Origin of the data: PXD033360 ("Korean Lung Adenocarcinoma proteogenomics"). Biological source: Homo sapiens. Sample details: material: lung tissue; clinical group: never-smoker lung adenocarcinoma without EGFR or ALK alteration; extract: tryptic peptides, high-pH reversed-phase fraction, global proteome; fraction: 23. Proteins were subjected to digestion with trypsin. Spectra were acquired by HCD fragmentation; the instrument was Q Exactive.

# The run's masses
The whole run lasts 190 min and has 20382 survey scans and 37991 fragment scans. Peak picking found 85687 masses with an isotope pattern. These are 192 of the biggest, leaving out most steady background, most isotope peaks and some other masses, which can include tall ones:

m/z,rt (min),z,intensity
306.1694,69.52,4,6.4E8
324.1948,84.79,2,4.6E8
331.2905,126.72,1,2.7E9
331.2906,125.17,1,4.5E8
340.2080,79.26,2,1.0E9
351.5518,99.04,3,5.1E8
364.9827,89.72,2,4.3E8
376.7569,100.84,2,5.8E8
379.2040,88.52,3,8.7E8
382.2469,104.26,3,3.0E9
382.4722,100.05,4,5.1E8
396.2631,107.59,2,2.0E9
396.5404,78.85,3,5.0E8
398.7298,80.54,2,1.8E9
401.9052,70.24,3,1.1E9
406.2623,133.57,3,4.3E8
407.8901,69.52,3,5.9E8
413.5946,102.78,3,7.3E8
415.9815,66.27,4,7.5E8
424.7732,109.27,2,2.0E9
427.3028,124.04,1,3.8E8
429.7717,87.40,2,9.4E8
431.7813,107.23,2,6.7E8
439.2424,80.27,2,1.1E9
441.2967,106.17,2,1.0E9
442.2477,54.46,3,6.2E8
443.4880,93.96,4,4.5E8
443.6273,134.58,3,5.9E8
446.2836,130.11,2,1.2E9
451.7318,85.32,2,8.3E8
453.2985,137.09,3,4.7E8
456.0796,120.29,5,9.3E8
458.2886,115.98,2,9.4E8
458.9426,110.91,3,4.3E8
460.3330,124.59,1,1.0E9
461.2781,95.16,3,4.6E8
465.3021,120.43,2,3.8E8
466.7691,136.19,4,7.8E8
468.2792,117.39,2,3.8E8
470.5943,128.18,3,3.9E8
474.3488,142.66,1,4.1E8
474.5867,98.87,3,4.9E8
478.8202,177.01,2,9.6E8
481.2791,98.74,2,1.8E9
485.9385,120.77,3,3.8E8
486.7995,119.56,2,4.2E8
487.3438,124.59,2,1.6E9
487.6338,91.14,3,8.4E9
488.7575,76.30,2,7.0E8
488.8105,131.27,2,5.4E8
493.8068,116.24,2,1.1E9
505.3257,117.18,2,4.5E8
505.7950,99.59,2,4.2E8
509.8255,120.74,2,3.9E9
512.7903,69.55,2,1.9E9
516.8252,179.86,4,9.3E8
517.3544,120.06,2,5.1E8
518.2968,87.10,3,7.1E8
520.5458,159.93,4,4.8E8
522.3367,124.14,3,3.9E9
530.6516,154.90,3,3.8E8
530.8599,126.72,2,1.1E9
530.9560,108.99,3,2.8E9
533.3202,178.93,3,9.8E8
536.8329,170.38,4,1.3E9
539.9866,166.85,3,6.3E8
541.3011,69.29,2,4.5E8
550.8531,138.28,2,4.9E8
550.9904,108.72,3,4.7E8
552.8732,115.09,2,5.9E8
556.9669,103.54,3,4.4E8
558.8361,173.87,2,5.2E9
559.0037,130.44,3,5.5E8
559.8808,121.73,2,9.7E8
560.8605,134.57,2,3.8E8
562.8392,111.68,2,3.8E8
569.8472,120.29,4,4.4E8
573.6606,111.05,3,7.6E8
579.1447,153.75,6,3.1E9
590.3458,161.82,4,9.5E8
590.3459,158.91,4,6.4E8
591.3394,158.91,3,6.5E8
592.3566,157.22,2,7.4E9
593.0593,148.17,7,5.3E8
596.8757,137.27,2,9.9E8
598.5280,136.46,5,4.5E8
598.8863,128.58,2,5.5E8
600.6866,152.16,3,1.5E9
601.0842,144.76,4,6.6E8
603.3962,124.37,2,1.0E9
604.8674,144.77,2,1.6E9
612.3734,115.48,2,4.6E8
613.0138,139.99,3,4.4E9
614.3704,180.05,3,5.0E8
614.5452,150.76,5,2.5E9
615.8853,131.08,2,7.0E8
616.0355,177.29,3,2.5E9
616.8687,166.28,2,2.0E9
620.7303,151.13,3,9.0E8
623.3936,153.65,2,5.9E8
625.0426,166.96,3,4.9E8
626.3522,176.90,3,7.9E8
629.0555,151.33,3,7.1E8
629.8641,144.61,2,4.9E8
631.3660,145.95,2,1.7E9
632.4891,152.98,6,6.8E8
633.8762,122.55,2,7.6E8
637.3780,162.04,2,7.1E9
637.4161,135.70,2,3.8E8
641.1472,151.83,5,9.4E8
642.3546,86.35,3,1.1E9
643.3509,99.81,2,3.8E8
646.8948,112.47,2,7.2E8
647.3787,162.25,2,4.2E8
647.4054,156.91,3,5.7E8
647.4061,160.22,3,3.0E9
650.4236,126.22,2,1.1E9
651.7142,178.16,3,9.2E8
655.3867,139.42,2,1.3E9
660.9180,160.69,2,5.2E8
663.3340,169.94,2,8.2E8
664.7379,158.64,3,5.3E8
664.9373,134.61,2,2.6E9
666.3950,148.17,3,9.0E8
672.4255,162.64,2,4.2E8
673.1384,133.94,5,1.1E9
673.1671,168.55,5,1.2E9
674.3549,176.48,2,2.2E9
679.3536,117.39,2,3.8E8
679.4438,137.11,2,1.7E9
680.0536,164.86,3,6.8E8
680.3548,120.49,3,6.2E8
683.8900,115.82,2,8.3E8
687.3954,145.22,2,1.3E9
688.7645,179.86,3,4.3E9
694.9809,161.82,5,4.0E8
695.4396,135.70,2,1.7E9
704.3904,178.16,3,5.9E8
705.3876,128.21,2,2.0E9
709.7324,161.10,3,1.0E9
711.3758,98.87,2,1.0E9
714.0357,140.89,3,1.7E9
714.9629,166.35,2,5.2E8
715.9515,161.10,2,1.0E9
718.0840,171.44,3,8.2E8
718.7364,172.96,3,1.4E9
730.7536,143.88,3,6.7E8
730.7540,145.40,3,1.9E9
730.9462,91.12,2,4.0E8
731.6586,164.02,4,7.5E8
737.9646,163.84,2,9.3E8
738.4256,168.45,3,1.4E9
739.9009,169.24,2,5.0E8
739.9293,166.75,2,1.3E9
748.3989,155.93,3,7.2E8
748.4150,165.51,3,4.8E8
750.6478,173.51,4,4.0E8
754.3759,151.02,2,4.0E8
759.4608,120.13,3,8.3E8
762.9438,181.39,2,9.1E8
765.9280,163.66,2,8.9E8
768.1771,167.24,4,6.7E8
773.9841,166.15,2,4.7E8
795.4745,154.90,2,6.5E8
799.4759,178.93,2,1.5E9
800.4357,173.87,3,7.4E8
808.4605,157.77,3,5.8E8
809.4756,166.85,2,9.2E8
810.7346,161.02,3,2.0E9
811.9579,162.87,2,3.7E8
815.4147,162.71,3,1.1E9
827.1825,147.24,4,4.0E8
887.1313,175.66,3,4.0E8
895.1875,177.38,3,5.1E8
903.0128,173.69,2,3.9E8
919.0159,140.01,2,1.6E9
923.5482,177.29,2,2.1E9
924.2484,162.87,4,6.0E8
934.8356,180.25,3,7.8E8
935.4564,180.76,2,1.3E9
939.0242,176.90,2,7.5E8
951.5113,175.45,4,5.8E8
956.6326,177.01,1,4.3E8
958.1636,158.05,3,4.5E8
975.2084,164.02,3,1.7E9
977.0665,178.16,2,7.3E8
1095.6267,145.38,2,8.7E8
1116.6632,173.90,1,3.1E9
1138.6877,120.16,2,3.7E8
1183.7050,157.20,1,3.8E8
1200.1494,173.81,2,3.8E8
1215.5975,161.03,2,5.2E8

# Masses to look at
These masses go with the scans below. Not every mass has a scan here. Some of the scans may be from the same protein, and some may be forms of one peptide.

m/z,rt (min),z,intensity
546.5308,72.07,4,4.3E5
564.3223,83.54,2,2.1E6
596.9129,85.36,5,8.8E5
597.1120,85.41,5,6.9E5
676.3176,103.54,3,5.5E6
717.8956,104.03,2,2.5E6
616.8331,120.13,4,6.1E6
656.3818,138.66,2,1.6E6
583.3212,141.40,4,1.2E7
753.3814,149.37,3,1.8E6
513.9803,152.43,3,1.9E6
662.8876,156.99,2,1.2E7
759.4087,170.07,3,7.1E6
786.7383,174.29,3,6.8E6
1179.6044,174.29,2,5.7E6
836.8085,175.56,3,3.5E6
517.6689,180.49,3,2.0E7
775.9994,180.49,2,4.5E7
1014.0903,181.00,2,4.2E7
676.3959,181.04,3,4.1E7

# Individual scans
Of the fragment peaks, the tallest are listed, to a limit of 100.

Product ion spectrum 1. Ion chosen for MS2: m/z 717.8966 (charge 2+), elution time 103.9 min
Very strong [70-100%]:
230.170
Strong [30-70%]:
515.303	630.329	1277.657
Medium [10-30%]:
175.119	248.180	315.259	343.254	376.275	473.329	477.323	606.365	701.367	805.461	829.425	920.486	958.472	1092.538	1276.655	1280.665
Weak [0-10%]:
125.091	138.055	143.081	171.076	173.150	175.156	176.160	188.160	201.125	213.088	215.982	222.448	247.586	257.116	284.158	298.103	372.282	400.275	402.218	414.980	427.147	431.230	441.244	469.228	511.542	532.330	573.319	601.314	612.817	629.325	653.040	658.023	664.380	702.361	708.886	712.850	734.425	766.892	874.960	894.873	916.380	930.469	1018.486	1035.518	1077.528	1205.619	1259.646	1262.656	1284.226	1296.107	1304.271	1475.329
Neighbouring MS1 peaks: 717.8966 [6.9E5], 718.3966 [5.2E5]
Peak annotations: whole tag = 230.170; a1 = 315.259; b1 = 343.254; a2 = 372.282; y1 = 376.275; b2 = 400.275; y2 = 477.323; b3 = 515.303; y3 = 606.365; b4 = 630.329; b5 = 701.367; precursor-H2O(2+) = 708.886; y4 = 734.425; y5 = 805.461; b6 = 829.425; y6 = 920.486; a7 = 930.469; b7 = 958.472; y7-NH3 = 1018.486; y7 = 1035.518; y8 = 1092.538
Proposed peptide: (+229.16)-LGDDAQETK(+229.16) [very strong, 99%]
Protein: SEC14 domain and spectrin repeat-containing protein 1 (SESTD1, Q86VW0)

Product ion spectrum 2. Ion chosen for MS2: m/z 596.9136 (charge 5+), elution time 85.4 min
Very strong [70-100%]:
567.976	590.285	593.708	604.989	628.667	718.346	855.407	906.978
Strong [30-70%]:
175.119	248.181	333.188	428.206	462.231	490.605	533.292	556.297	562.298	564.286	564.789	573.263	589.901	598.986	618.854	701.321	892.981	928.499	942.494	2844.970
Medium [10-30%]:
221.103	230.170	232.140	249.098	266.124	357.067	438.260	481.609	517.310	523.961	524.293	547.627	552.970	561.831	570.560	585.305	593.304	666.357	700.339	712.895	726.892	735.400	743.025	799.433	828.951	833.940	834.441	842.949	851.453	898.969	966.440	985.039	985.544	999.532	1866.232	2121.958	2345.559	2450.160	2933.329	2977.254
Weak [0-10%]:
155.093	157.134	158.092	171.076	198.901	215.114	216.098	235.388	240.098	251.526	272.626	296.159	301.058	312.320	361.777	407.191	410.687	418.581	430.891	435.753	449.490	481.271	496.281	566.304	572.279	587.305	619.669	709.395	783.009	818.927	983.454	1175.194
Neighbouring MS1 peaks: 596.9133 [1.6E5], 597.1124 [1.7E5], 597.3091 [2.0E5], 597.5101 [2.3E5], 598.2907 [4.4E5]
Peak annotations: y1-NH3 = 158.092; y1 = 175.119; y2-NH3 = 215.114; QS internal = 216.098; whole tag = 230.170; y2 = 232.140; QH internal = 266.124; y3 = 333.188; b8(3+) = 418.581; y7(2+) = 428.206; b5(2+) = 435.753; y4 = 462.231; b10(3+) = 490.605; b11(3+) = 533.292; b7-NH3(2+) = 561.831; b12(3+) = 562.298; y5-H2O = 572.279; y5-NH3 = 573.263; y5 = 590.285; precursor-NH3(5+) = 593.304; b13(3+) = 604.989; b8-NH3(2+) = 618.854; b14(3+) = 628.667; b15(3+) = 666.357; y6-H2O = 700.339; y6-NH3 = 701.321; y6 = 718.346; b10-NH3(2+) = 726.892; b10(2+) = 735.400; b11(2+) = 799.433; b12-H2O(2+) = 833.940; b12-NH3(2+) = 834.441; b12(2+) = 842.949; y7 = 855.407; b13(2+) = 906.978; b14(2+) = 942.494; y8-NH3 = 966.440
Proposed peptide: (+229.16)-RLQQDRLNSEQSQALQHQQETGR picked at isotope +1 [very strong, 99%]
Protein: Envoplakin (EVPL, Q92817)

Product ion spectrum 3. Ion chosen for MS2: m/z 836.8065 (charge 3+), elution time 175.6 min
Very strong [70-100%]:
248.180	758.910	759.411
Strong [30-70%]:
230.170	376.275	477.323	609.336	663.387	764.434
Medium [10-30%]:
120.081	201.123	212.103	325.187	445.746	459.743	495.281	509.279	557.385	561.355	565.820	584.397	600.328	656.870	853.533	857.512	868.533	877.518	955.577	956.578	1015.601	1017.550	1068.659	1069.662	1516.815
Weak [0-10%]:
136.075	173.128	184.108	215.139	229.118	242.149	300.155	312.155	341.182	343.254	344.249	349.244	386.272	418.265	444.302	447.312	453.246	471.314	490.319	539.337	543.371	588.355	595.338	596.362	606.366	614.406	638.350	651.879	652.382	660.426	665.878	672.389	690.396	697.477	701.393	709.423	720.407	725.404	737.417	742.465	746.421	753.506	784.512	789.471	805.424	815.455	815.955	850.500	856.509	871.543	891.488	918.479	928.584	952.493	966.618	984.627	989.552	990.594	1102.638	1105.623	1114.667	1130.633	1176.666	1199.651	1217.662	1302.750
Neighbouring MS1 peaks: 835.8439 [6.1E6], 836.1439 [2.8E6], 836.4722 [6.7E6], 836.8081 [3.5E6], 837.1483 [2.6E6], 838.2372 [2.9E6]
Peak annotations: -
Proposed peptide: not identified

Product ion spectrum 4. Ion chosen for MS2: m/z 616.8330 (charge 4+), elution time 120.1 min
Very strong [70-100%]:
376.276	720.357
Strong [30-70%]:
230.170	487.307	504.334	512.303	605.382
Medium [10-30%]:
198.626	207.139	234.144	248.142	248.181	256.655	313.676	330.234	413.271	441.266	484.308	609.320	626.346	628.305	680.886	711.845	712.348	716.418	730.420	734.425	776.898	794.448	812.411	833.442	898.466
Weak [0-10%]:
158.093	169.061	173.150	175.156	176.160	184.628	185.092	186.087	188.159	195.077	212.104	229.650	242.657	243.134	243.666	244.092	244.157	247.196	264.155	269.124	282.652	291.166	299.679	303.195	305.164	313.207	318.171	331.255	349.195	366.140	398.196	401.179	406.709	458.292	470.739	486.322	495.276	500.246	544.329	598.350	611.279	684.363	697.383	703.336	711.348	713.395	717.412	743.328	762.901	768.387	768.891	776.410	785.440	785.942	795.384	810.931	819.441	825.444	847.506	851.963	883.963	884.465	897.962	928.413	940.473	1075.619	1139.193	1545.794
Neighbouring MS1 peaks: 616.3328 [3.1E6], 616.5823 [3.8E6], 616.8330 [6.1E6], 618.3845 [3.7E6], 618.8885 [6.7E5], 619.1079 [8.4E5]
Peak annotations: whole tag = 230.170; y2-NH3(2+) = 244.157; y3(2+) = 303.195; y1 = 376.276; ERD internal = 401.179; b2-CH4SO = 441.266; y2-H2O = 486.322; y2-NH3 = 487.307; VERD internal = 500.246; y2 = 504.334; b3-CH4SO = 512.303; y3 = 605.382; b4-CH4SO = 626.346; y9(2+) = 680.886; b5-CH4SO = 697.383; y4-H2O = 716.418; y10(2+) = 730.420; y4 = 734.425; y11-H2O(2+) = 785.440; y11-NH3(2+) = 785.942; y11(2+) = 794.448; b6-CH4SO = 812.411; y5 = 847.506; y12(2+) = 851.963; b7-CH4SO = 940.473; y7 = 1075.619
Proposed peptide: (+229.16)-M(+15.99)QANADQVERDILETQK(+229.16) picked at isotope +1 [strong, 85%]; else another sequence or form [very weak, 15%]
Protein: Envoplakin (EVPL, Q92817)

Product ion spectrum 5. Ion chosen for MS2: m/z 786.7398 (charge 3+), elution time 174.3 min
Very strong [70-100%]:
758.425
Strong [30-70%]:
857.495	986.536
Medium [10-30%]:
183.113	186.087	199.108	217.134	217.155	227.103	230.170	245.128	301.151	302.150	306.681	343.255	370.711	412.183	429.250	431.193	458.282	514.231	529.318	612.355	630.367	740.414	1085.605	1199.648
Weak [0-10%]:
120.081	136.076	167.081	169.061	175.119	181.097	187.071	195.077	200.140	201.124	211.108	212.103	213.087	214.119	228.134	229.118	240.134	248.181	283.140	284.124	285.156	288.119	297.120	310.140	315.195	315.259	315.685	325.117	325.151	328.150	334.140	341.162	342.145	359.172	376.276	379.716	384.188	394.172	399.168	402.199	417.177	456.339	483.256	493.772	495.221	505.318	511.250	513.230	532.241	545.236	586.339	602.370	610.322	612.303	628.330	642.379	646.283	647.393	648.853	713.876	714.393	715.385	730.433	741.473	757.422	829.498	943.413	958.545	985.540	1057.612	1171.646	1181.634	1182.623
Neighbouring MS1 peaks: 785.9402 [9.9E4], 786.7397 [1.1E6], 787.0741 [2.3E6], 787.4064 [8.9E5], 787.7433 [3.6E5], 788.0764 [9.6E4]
Peak annotations: immonium F = 120.081; TP-H2O internal = 181.097; GQ internal = 186.087; DA internal = 187.071; TP internal = 199.108; QV-CO internal = 200.140; VE-CO internal = 201.124; VE-H2O internal = 211.108; NP internal = 212.103; VN internal = 214.119; PF-CO internal = 217.134; y2 = 217.155; PE internal = 227.103; QV internal = 228.134; VE internal = 229.118; whole tag = 230.170; PF internal = 245.128; ATQ-H2O internal = 283.140; PEG internal = 284.124; GQV internal = 285.156; DAT internal = 288.119; ATQ internal = 301.151; PFG internal = 302.150; ETP-H2O internal = 310.140; a1 = 315.259; ETP internal = 328.150; FGE internal = 334.140; b1 = 343.255; NPF internal = 359.172; PEGQ internal = 412.183; PFGE internal = 431.193; b2 = 458.282; PEGQV internal = 511.250; b3 = 529.318; PFGET internal = 532.241; a4 = 602.370; y6-H2O = 610.322; b4-H2O = 612.355; y6 = 628.330; b4 = 630.367; a5 = 730.433; b5-H2O = 740.414; b5 = 758.425; a6 = 829.498; b6 = 857.495; a7 = 958.545; b7 = 986.536; a8 = 1057.612; b8 = 1085.605; a9 = 1171.646; b9-H2O = 1181.634; b9-NH3 = 1182.623; b9 = 1199.648
Proposed peptide: (+229.16)-IDATQVEVNPFGETPEGQVV [very strong, 99%]
Protein: Succinate--CoA ligase [GDP-forming] subunit beta, mitochondrial (SUCLG2, Q96I99)

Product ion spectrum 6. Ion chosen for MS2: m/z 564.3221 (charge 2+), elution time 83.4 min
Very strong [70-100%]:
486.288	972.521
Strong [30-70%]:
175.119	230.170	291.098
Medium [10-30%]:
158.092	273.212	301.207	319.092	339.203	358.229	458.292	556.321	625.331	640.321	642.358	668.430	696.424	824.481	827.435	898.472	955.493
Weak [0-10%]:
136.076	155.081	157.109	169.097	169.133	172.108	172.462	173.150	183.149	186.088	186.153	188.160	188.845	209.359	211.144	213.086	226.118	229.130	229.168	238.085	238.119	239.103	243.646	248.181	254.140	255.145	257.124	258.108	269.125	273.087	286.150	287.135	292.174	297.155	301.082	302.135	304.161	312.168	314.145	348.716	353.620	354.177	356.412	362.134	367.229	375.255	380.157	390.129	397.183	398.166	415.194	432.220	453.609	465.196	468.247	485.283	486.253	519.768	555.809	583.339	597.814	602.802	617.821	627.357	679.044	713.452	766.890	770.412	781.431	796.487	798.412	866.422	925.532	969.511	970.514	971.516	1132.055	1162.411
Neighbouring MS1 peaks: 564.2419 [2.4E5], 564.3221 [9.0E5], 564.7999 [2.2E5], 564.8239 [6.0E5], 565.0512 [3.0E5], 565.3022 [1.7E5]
Peak annotations: -
Proposed peptide: no confident match

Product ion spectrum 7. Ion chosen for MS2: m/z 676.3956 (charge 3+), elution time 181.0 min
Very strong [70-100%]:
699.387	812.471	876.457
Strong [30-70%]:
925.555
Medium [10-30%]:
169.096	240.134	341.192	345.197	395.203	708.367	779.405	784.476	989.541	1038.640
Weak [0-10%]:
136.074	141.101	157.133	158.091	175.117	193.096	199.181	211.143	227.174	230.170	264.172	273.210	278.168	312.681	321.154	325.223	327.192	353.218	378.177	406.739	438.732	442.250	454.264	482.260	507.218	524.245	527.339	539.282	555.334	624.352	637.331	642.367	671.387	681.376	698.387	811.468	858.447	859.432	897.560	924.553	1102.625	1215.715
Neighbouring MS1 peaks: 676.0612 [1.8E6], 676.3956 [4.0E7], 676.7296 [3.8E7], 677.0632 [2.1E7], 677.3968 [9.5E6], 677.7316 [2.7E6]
Peak annotations: immonium Y = 136.074; PA-CO internal = 141.101; y1-NH3 = 158.091; PA internal = 169.096; y1 = 175.117; LL-CO internal = 199.181; PL internal = 211.143; LL internal = 227.174; whole tag = 230.170; PAA internal = 240.134; y2-NH3 = 321.154; b1 = 345.197; LPAA internal = 353.218; y3-NH3 = 378.177; y3 = 395.203; y8(2+) = 438.732; b2 = 442.250; PAALE internal = 482.260; y4-NH3 = 507.218; y4 = 524.245; a3 = 527.339; PAALEG internal = 539.282; b3 = 555.334; b4-H2O = 624.352; y5 = 637.331; b4 = 642.367; b5-H2O = 681.376; b5 = 699.387; y6 = 708.367; y7 = 779.405; a6 = 784.476; b6 = 812.471; y8-H2O = 858.447; y8-NH3 = 859.432; y8 = 876.457; a7 = 897.560; b7 = 925.555; y9 = 989.541; b8 = 1038.640; y10 = 1102.625; y11 = 1215.715
Proposed peptide: (+229.16)-DPLSGLLLLPAALEGYR [very strong, 99%]
Protein: Envoplakin (EVPL, Q92817)

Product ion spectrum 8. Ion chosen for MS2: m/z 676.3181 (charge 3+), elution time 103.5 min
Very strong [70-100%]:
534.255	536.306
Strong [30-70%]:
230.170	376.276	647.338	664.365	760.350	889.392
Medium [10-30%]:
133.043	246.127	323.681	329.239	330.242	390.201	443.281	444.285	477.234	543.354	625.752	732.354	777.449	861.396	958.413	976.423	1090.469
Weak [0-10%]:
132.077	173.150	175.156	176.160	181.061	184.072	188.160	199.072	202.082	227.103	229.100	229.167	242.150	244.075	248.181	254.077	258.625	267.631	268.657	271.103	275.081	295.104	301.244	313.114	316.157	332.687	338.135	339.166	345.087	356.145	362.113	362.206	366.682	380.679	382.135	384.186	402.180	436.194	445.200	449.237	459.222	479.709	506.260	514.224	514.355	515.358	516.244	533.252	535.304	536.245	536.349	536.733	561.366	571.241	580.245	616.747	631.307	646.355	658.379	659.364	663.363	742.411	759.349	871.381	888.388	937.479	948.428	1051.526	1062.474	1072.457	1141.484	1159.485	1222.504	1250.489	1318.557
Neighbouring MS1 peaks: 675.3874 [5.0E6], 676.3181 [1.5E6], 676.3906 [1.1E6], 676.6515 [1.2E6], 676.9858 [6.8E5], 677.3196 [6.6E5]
Peak annotations: immonium C(cam) = 133.043; SN-H2O internal = 184.072; SN internal = 202.082; PE internal = 227.103; whole tag = 230.170; LQ internal = 242.150; y2(2+) = 268.657; NC(+57.02) internal = 275.081; y3(2+) = 332.687; PEE-H2O internal = 338.135; PEE internal = 356.145; SNC(+57.02) internal = 362.113; a1 = 362.206; y1 = 376.276; b1 = 390.201; C(+57.02)LQ internal = 402.180; a2 = 449.237; b2-H2O = 459.222; b2 = 477.234; a3 = 506.260; b3-H2O = 516.244; b3 = 534.255; y2 = 536.306; b4 = 631.307; y3-H2O = 646.355; y3-NH3 = 647.338; y3 = 664.365; a5 = 732.354; b5 = 760.350; y4 = 777.449; a6 = 861.396; b6-H2O = 871.381; b6 = 889.392; y5 = 937.479; a7 = 948.428; b7-H2O = 958.413; b7 = 976.423; y6 = 1051.526; a8 = 1062.474; b8-H2O = 1072.457; b8 = 1090.469; a9 = 1222.504; b9 = 1250.489
Proposed peptide: (+229.16)-C(+57.02)SGPEESNC(+57.02)LQC(+57.02)K(+229.16) [very strong, 99%]
Protein: Protein disulfide isomerase CRELD1 (CRELD1, Q96HD1)

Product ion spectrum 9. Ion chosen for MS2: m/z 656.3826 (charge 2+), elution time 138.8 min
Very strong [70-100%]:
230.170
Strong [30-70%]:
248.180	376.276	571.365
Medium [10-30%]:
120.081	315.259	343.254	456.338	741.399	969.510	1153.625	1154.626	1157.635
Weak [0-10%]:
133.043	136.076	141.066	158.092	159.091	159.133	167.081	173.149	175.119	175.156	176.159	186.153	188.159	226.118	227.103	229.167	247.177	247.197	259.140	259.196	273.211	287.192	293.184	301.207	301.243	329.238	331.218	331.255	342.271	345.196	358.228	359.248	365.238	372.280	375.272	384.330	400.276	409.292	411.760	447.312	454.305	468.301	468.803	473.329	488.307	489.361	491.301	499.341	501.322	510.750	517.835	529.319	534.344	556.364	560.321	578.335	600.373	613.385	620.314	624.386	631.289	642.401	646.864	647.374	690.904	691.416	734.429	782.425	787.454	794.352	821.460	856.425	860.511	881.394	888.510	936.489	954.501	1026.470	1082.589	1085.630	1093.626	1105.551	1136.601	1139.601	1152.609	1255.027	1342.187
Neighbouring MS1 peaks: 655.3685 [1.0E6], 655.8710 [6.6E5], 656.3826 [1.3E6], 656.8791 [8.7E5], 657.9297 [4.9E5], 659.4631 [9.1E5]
Peak annotations: immonium Y = 136.076; whole tag = 230.170; a1 = 315.259; b1 = 343.254; y1-NH3 = 359.248; y1 = 376.276; b2 = 456.338; y2 = 491.301; y3-H2O = 560.321; b3 = 571.365; y3 = 578.335; precursor-H2O(2+) = 647.374; b4 = 734.429; y4 = 741.399; b5 = 821.460; y5 = 856.425; b6 = 936.489; y6 = 969.510
Proposed peptide: (+229.16)-ILDYSDK(+229.16) [very strong, 99%]
Protein: Leucine-rich repeat-containing protein 40 (LRRC40, Q9H9A6)

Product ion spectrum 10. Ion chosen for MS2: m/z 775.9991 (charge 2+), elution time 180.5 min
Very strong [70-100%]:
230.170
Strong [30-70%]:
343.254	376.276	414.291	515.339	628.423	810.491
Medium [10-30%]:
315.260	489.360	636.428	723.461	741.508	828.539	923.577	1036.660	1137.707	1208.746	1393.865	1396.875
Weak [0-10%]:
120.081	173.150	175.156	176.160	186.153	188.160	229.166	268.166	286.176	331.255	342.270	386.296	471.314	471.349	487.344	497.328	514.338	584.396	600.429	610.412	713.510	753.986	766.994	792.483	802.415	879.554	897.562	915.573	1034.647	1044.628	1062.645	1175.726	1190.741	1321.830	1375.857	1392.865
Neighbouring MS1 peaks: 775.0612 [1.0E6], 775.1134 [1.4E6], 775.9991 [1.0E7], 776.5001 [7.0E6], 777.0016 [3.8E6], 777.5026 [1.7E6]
Peak annotations: immonium F = 120.081; whole tag = 230.170; ATL-H2O internal = 268.166; ATL internal = 286.176; a1 = 315.260; b1 = 343.254; y1 = 376.276; a2 = 386.296; b2 = 414.291; y2-H2O = 471.349; a3 = 487.344; y2 = 489.360; b3-H2O = 497.328; b3 = 515.339; a4 = 600.429; b4-H2O = 610.412; b4 = 628.423; y3 = 636.428; a5 = 713.510; y4 = 723.461; b5 = 741.508; precursor-H2O(2+) = 766.994; y5-H2O = 792.483; y5 = 810.491; b6 = 828.539; b7-H2O = 897.562; b7 = 915.573; y6 = 923.577; a8 = 1034.647; y7 = 1036.660; b8-H2O = 1044.628; b8 = 1062.645; y8 = 1137.707; b9 = 1175.726; y9-H2O = 1190.741; y9 = 1208.746
Proposed peptide: (+229.16)-IATLISSFLK(+229.16) [very strong, 99%]
Protein: Phosphoacetylglucosamine mutase (PGM3, O95394)

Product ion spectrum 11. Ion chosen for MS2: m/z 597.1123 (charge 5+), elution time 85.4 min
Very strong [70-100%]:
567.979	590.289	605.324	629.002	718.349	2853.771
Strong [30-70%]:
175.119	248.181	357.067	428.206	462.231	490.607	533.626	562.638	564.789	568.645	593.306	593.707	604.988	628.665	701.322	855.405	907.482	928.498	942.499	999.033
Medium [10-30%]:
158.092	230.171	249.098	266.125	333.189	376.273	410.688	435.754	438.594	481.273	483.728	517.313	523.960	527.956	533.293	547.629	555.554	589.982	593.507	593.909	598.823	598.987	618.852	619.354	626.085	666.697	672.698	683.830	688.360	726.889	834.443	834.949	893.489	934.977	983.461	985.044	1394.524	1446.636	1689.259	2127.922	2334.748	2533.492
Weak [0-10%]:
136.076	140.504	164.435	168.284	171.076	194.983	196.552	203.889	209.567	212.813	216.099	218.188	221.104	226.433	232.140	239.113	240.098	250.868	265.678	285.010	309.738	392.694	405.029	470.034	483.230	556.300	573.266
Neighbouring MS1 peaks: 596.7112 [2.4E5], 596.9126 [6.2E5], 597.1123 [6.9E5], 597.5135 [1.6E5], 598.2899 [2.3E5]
Peak annotations: y1-NH3 = 158.092; y1 = 175.119; whole tag = 230.171; y2 = 232.140; y3 = 333.189; y7(2+) = 428.206; b5(2+) = 435.754; y4 = 462.231; y8-H2O(2+) = 483.230; y8-NH3(2+) = 483.728; b10(3+) = 490.607; b11(3+) = 533.293; b11(3+) M+1 = 533.626; y5-NH3 = 573.266; y5 = 590.289; precursor-NH3(5+) = 593.306; precursor-NH3(5+) M+1 = 593.507; precursor-NH3(5+) M+2 = 593.707; precursor-NH3(5+) M+3 = 593.909; b13(3+) = 604.988; b13(3+) M+1 = 605.324; b8-NH3(2+) = 618.852; b8-NH3(2+) M+1 = 619.354; b14(3+) = 628.665; b14(3+) M+1 = 629.002; y6-NH3 = 701.322; y6 = 718.349; b10-NH3(2+) = 726.889; b12-NH3(2+) = 834.443; b12-NH3(2+) M+1 = 834.949; y7 = 855.405; b14(2+) = 942.499; y8 = 983.461; b15(2+) = 999.033
Proposed peptide: (+229.16)-RLQQDRLNSEQSQALQHQQETGR picked at isotope +2 [very strong, 99%]
Protein: Envoplakin (EVPL, Q92817)

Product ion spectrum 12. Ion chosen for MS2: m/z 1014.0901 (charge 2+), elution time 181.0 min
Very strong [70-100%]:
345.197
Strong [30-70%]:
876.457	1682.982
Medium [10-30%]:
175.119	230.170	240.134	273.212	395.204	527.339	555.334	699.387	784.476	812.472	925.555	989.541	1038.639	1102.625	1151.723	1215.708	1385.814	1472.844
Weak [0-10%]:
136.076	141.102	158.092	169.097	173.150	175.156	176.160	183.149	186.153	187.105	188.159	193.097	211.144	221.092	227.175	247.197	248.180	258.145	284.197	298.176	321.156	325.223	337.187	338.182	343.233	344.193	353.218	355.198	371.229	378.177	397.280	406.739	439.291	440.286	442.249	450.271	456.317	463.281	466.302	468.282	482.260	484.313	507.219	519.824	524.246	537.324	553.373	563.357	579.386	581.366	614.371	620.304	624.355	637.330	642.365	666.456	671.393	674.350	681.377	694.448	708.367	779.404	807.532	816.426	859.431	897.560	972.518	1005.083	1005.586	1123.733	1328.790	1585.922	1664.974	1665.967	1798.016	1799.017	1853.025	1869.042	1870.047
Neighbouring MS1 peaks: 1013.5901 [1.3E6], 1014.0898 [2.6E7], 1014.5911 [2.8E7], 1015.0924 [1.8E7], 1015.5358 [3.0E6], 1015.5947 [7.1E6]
Same neutral mass as scan 7, at another charge and at about the same time. The peaks in common include scan 7's y4, y5, y6, y7, y8, y9, y10 and y11.
Peak annotations: immonium Y = 136.076; PA-CO internal = 141.102; y1-NH3 = 158.092; PA internal = 169.097; y1 = 175.119; PL-CO internal = 183.149; GY-CO internal = 193.097; PL internal = 211.144; GY internal = 221.092; LL internal = 227.175; whole tag = 230.170; PAA internal = 240.134; LSG internal = 258.145; GLL internal = 284.197; PLS internal = 298.176; y2-NH3 = 321.156; y2 = 338.182; b1 = 345.197; LPAA internal = 353.218; PLSG internal = 355.198; LSGL internal = 371.229; y3-NH3 = 378.177; y3 = 395.204; GLLL internal = 397.280; b2 = 442.249; PLSGL internal = 468.282; PAALE internal = 482.260; y4-NH3 = 507.219; y4 = 524.246; a3 = 527.339; b3-H2O = 537.324; b3 = 555.334; PLSGLL internal = 581.366; a4 = 614.371; y5-NH3 = 620.304; b4-H2O = 624.355; y5 = 637.330; b4 = 642.365; a5 = 671.393; b5-H2O = 681.377; b5 = 699.387; y6 = 708.367; y7 = 779.404; a6 = 784.476; b6 = 812.472; y8-NH3 = 859.431; y8 = 876.457; a7 = 897.560; b7 = 925.555; y9-NH3 = 972.518; y9 = 989.541; precursor-H2O(2+) = 1005.083; precursor-H2O(2+) M+1 = 1005.586; b8 = 1038.639; y10 = 1102.625; a9 = 1123.733; b9 = 1151.723; y11 = 1215.708; y12 = 1328.790; y13 = 1385.814; y14 = 1472.844; y15 = 1585.922; y16-H2O = 1664.974; y16-NH3 = 1665.967; y16 = 1682.982
Proposed peptide: (+229.16)-DPLSGLLLLPAALEGYR [very strong, 99%]
Protein: Envoplakin (EVPL, Q92817)

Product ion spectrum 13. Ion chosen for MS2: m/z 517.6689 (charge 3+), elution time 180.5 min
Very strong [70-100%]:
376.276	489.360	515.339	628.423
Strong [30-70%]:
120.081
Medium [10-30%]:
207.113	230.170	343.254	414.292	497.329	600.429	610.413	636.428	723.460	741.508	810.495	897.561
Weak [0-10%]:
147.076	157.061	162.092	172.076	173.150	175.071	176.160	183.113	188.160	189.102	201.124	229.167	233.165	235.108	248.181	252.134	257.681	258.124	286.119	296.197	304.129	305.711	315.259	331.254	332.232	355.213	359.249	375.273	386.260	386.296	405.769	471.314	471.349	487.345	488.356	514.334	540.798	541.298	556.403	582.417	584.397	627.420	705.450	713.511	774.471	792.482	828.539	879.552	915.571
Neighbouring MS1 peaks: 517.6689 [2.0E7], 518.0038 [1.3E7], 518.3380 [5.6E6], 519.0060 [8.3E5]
The same neutral mass as scan 10, in a different charge state and at about the same time. Recurring here: that scan's b5, b6, b7, y1, y2, y3, y4 and y5.
Peak annotations: immonium F = 120.081; SS-CO internal = 147.076; SS-H2O internal = 157.061; SS internal = 175.071; IS-H2O internal = 183.113; IS internal = 201.124; SF-CO internal = 207.113; whole tag = 230.170; SF internal = 235.108; a1 = 315.259; b1 = 343.254; y1-NH3 = 359.249; y1 = 376.276; a2 = 386.296; b2 = 414.292; y2-H2O = 471.349; a3 = 487.345; y2 = 489.360; b3-H2O = 497.329; b3 = 515.339; a4 = 600.429; b4-H2O = 610.413; b4 = 628.423; y3 = 636.428; y4-H2O = 705.450; a5 = 713.511; y4 = 723.460; b5 = 741.508; y5-H2O = 792.482; y5 = 810.495; b6 = 828.539; b7-H2O = 897.561; b7 = 915.571
Proposed peptide: (+229.16)-IATLISSFLK(+229.16) [very strong, 99%]
Protein: Phosphoacetylglucosamine mutase (PGM3, O95394)

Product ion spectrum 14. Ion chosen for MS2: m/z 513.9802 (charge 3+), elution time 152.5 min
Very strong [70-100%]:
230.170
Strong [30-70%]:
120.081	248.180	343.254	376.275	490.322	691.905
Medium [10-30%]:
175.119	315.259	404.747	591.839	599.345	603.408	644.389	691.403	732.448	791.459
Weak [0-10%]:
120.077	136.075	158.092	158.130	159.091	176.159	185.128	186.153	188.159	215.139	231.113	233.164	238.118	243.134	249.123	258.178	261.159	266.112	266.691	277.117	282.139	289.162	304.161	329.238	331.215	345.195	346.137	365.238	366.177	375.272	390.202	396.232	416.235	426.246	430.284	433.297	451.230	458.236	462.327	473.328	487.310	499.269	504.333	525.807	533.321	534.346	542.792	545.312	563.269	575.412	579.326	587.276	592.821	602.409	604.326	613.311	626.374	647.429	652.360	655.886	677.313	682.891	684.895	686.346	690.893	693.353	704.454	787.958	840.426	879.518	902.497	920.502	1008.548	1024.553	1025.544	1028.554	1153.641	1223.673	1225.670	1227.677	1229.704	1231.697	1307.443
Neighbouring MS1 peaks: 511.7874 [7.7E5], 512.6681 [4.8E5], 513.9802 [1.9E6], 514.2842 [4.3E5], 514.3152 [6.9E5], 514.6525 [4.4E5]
Peak annotations: immonium F = 120.081; LE-CO internal = 215.139; whole tag = 230.170; FL-CO internal = 233.164; LE internal = 243.134; EF-CO internal = 249.123; y2-NH3(2+) = 258.178; FL internal = 261.159; y2(2+) = 266.691; EF internal = 277.117; a1 = 315.259; y3(2+) = 331.215; b1 = 343.254; y1 = 376.275; FLE internal = 390.202; y4-NH3(2+) = 396.232; y4(2+) = 404.747; a2 = 462.327; b2 = 490.322; y6(2+) = 525.807; a3 = 575.412; y7(2+) = 599.345; b3 = 603.408; y3-NH3 = 644.389; a4 = 704.454; b4 = 732.448; y4-NH3 = 791.459; b5 = 879.518; y5-NH3 = 920.502
Proposed peptide: (+229.16)-LFLEFERK(+229.16) [very strong, 99%]
Protein: Protein regulator of cytokinesis 1 (PRC1, O43663)

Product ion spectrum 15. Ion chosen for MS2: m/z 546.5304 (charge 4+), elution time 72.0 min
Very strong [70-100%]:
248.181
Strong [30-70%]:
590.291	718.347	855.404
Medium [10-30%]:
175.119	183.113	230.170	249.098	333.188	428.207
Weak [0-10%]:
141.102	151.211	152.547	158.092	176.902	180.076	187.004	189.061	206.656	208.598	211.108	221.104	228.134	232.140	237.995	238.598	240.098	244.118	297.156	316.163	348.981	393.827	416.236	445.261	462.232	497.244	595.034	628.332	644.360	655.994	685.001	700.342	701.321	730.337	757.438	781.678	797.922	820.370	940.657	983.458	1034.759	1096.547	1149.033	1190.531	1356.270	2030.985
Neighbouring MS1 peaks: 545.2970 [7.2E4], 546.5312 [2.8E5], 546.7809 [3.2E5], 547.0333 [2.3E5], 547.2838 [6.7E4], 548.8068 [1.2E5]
Peak annotations: y1-NH3 = 158.092; y1 = 175.119; whole tag = 230.170; y2 = 232.140; y3-NH3 = 316.163; y3 = 333.188; y7(2+) = 428.207; y4 = 462.232; y5 = 590.291; y6-H2O = 700.342; y6-NH3 = 701.321; y6 = 718.347; y7 = 855.404; y8 = 983.458; y9 = 1096.547
Proposed peptide: (+229.16)-LNSEQSQALQHQQETGR [very strong, 99%]
Protein: Envoplakin (EVPL, Q92817)

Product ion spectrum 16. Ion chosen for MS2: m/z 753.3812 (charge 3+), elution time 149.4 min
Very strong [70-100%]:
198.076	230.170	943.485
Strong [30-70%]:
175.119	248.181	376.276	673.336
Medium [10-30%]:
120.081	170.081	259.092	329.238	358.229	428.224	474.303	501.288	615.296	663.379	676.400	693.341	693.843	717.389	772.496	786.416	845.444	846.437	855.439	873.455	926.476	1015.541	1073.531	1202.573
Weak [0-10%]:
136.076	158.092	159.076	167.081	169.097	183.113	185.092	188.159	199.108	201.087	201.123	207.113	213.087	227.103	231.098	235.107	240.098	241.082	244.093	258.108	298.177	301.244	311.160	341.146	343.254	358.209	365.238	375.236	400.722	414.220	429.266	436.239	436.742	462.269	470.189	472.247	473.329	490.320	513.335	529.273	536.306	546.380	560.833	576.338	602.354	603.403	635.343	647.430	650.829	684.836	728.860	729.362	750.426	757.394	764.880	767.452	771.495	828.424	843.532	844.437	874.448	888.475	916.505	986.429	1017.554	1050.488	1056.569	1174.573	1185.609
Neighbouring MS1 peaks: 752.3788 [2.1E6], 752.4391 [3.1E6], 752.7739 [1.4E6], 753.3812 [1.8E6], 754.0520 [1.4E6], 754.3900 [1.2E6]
Peak annotations: y1-NH3 = 158.092; y1 = 175.119; whole tag = 230.170; a1 = 301.244; b1 = 329.238; PEN internal = 341.146; y3-NH3 = 358.209; y3 = 375.236; PENE internal = 470.189; y8(2+) = 472.247; y4 = 474.303; b3 = 501.288; b5 = 673.336; y12-NH3(2+) = 684.836; y6 = 717.389; b6 = 786.416; y7-H2O = 828.424; y7 = 846.437; b7-H2O = 855.439; b7 = 873.455; b8-H2O = 926.476; y8 = 943.485; y9 = 1056.569; b9 = 1073.531; a10 = 1174.573; y10 = 1185.609; b10 = 1202.573
Proposed peptide: (+229.16)-VGDGDLSAEEIPENEVSLR [very strong, 99%]
Protein: Ribosomal RNA processing protein 1 homolog B (RRP1B, Q14684)

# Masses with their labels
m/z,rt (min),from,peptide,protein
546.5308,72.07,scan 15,(+229.16)-LNSEQSQALQHQQETGR,EVPL
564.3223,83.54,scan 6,not assigned,-
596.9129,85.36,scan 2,(+229.16)-RLQQDRLNSEQSQALQHQQETGR picked at isotope +1,EVPL
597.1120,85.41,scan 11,(+229.16)-RLQQDRLNSEQSQALQHQQETGR picked at isotope +2,EVPL
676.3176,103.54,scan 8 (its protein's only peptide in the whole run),(+229.16)-C(+57.02)SGPEESNC(+57.02)LQC(+57.02)K(+229.16),CRELD1 (rests on one peptide)
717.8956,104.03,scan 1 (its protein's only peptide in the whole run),(+229.16)-LGDDAQETK(+229.16),SESTD1 (rests on one peptide)
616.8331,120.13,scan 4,(+229.16)-M(+15.99)QANADQVERDILETQK(+229.16) picked at isotope +1,EVPL
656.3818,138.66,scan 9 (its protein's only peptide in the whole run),(+229.16)-ILDYSDK(+229.16),LRRC40 (rests on one peptide)
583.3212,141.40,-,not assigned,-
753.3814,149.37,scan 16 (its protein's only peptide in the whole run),(+229.16)-VGDGDLSAEEIPENEVSLR,RRP1B (rests on one peptide)
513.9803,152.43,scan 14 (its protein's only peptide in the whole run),(+229.16)-LFLEFERK(+229.16),PRC1 (rests on one peptide)
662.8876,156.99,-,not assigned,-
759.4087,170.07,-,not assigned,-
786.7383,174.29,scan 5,(+229.16)-IDATQVEVNPFGETPEGQVV,SUCLG2
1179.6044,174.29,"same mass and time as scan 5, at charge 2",(+229.16)-IDATQVEVNPFGETPEGQVV,SUCLG2
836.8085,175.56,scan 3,not assigned,-
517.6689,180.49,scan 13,(+229.16)-IATLISSFLK(+229.16),PGM3
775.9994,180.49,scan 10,(+229.16)-IATLISSFLK(+229.16),PGM3
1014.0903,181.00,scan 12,(+229.16)-DPLSGLLLLPAALEGYR,EVPL
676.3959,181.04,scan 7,(+229.16)-DPLSGLLLLPAALEGYR,EVPL

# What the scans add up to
- Scans 2, 4, 7, 11, 12 and 15: 4 peptides of Envoplakin (EVPL, Q92817). These scans cover residues 46-85 and 2003-2019 of its 2033 residues.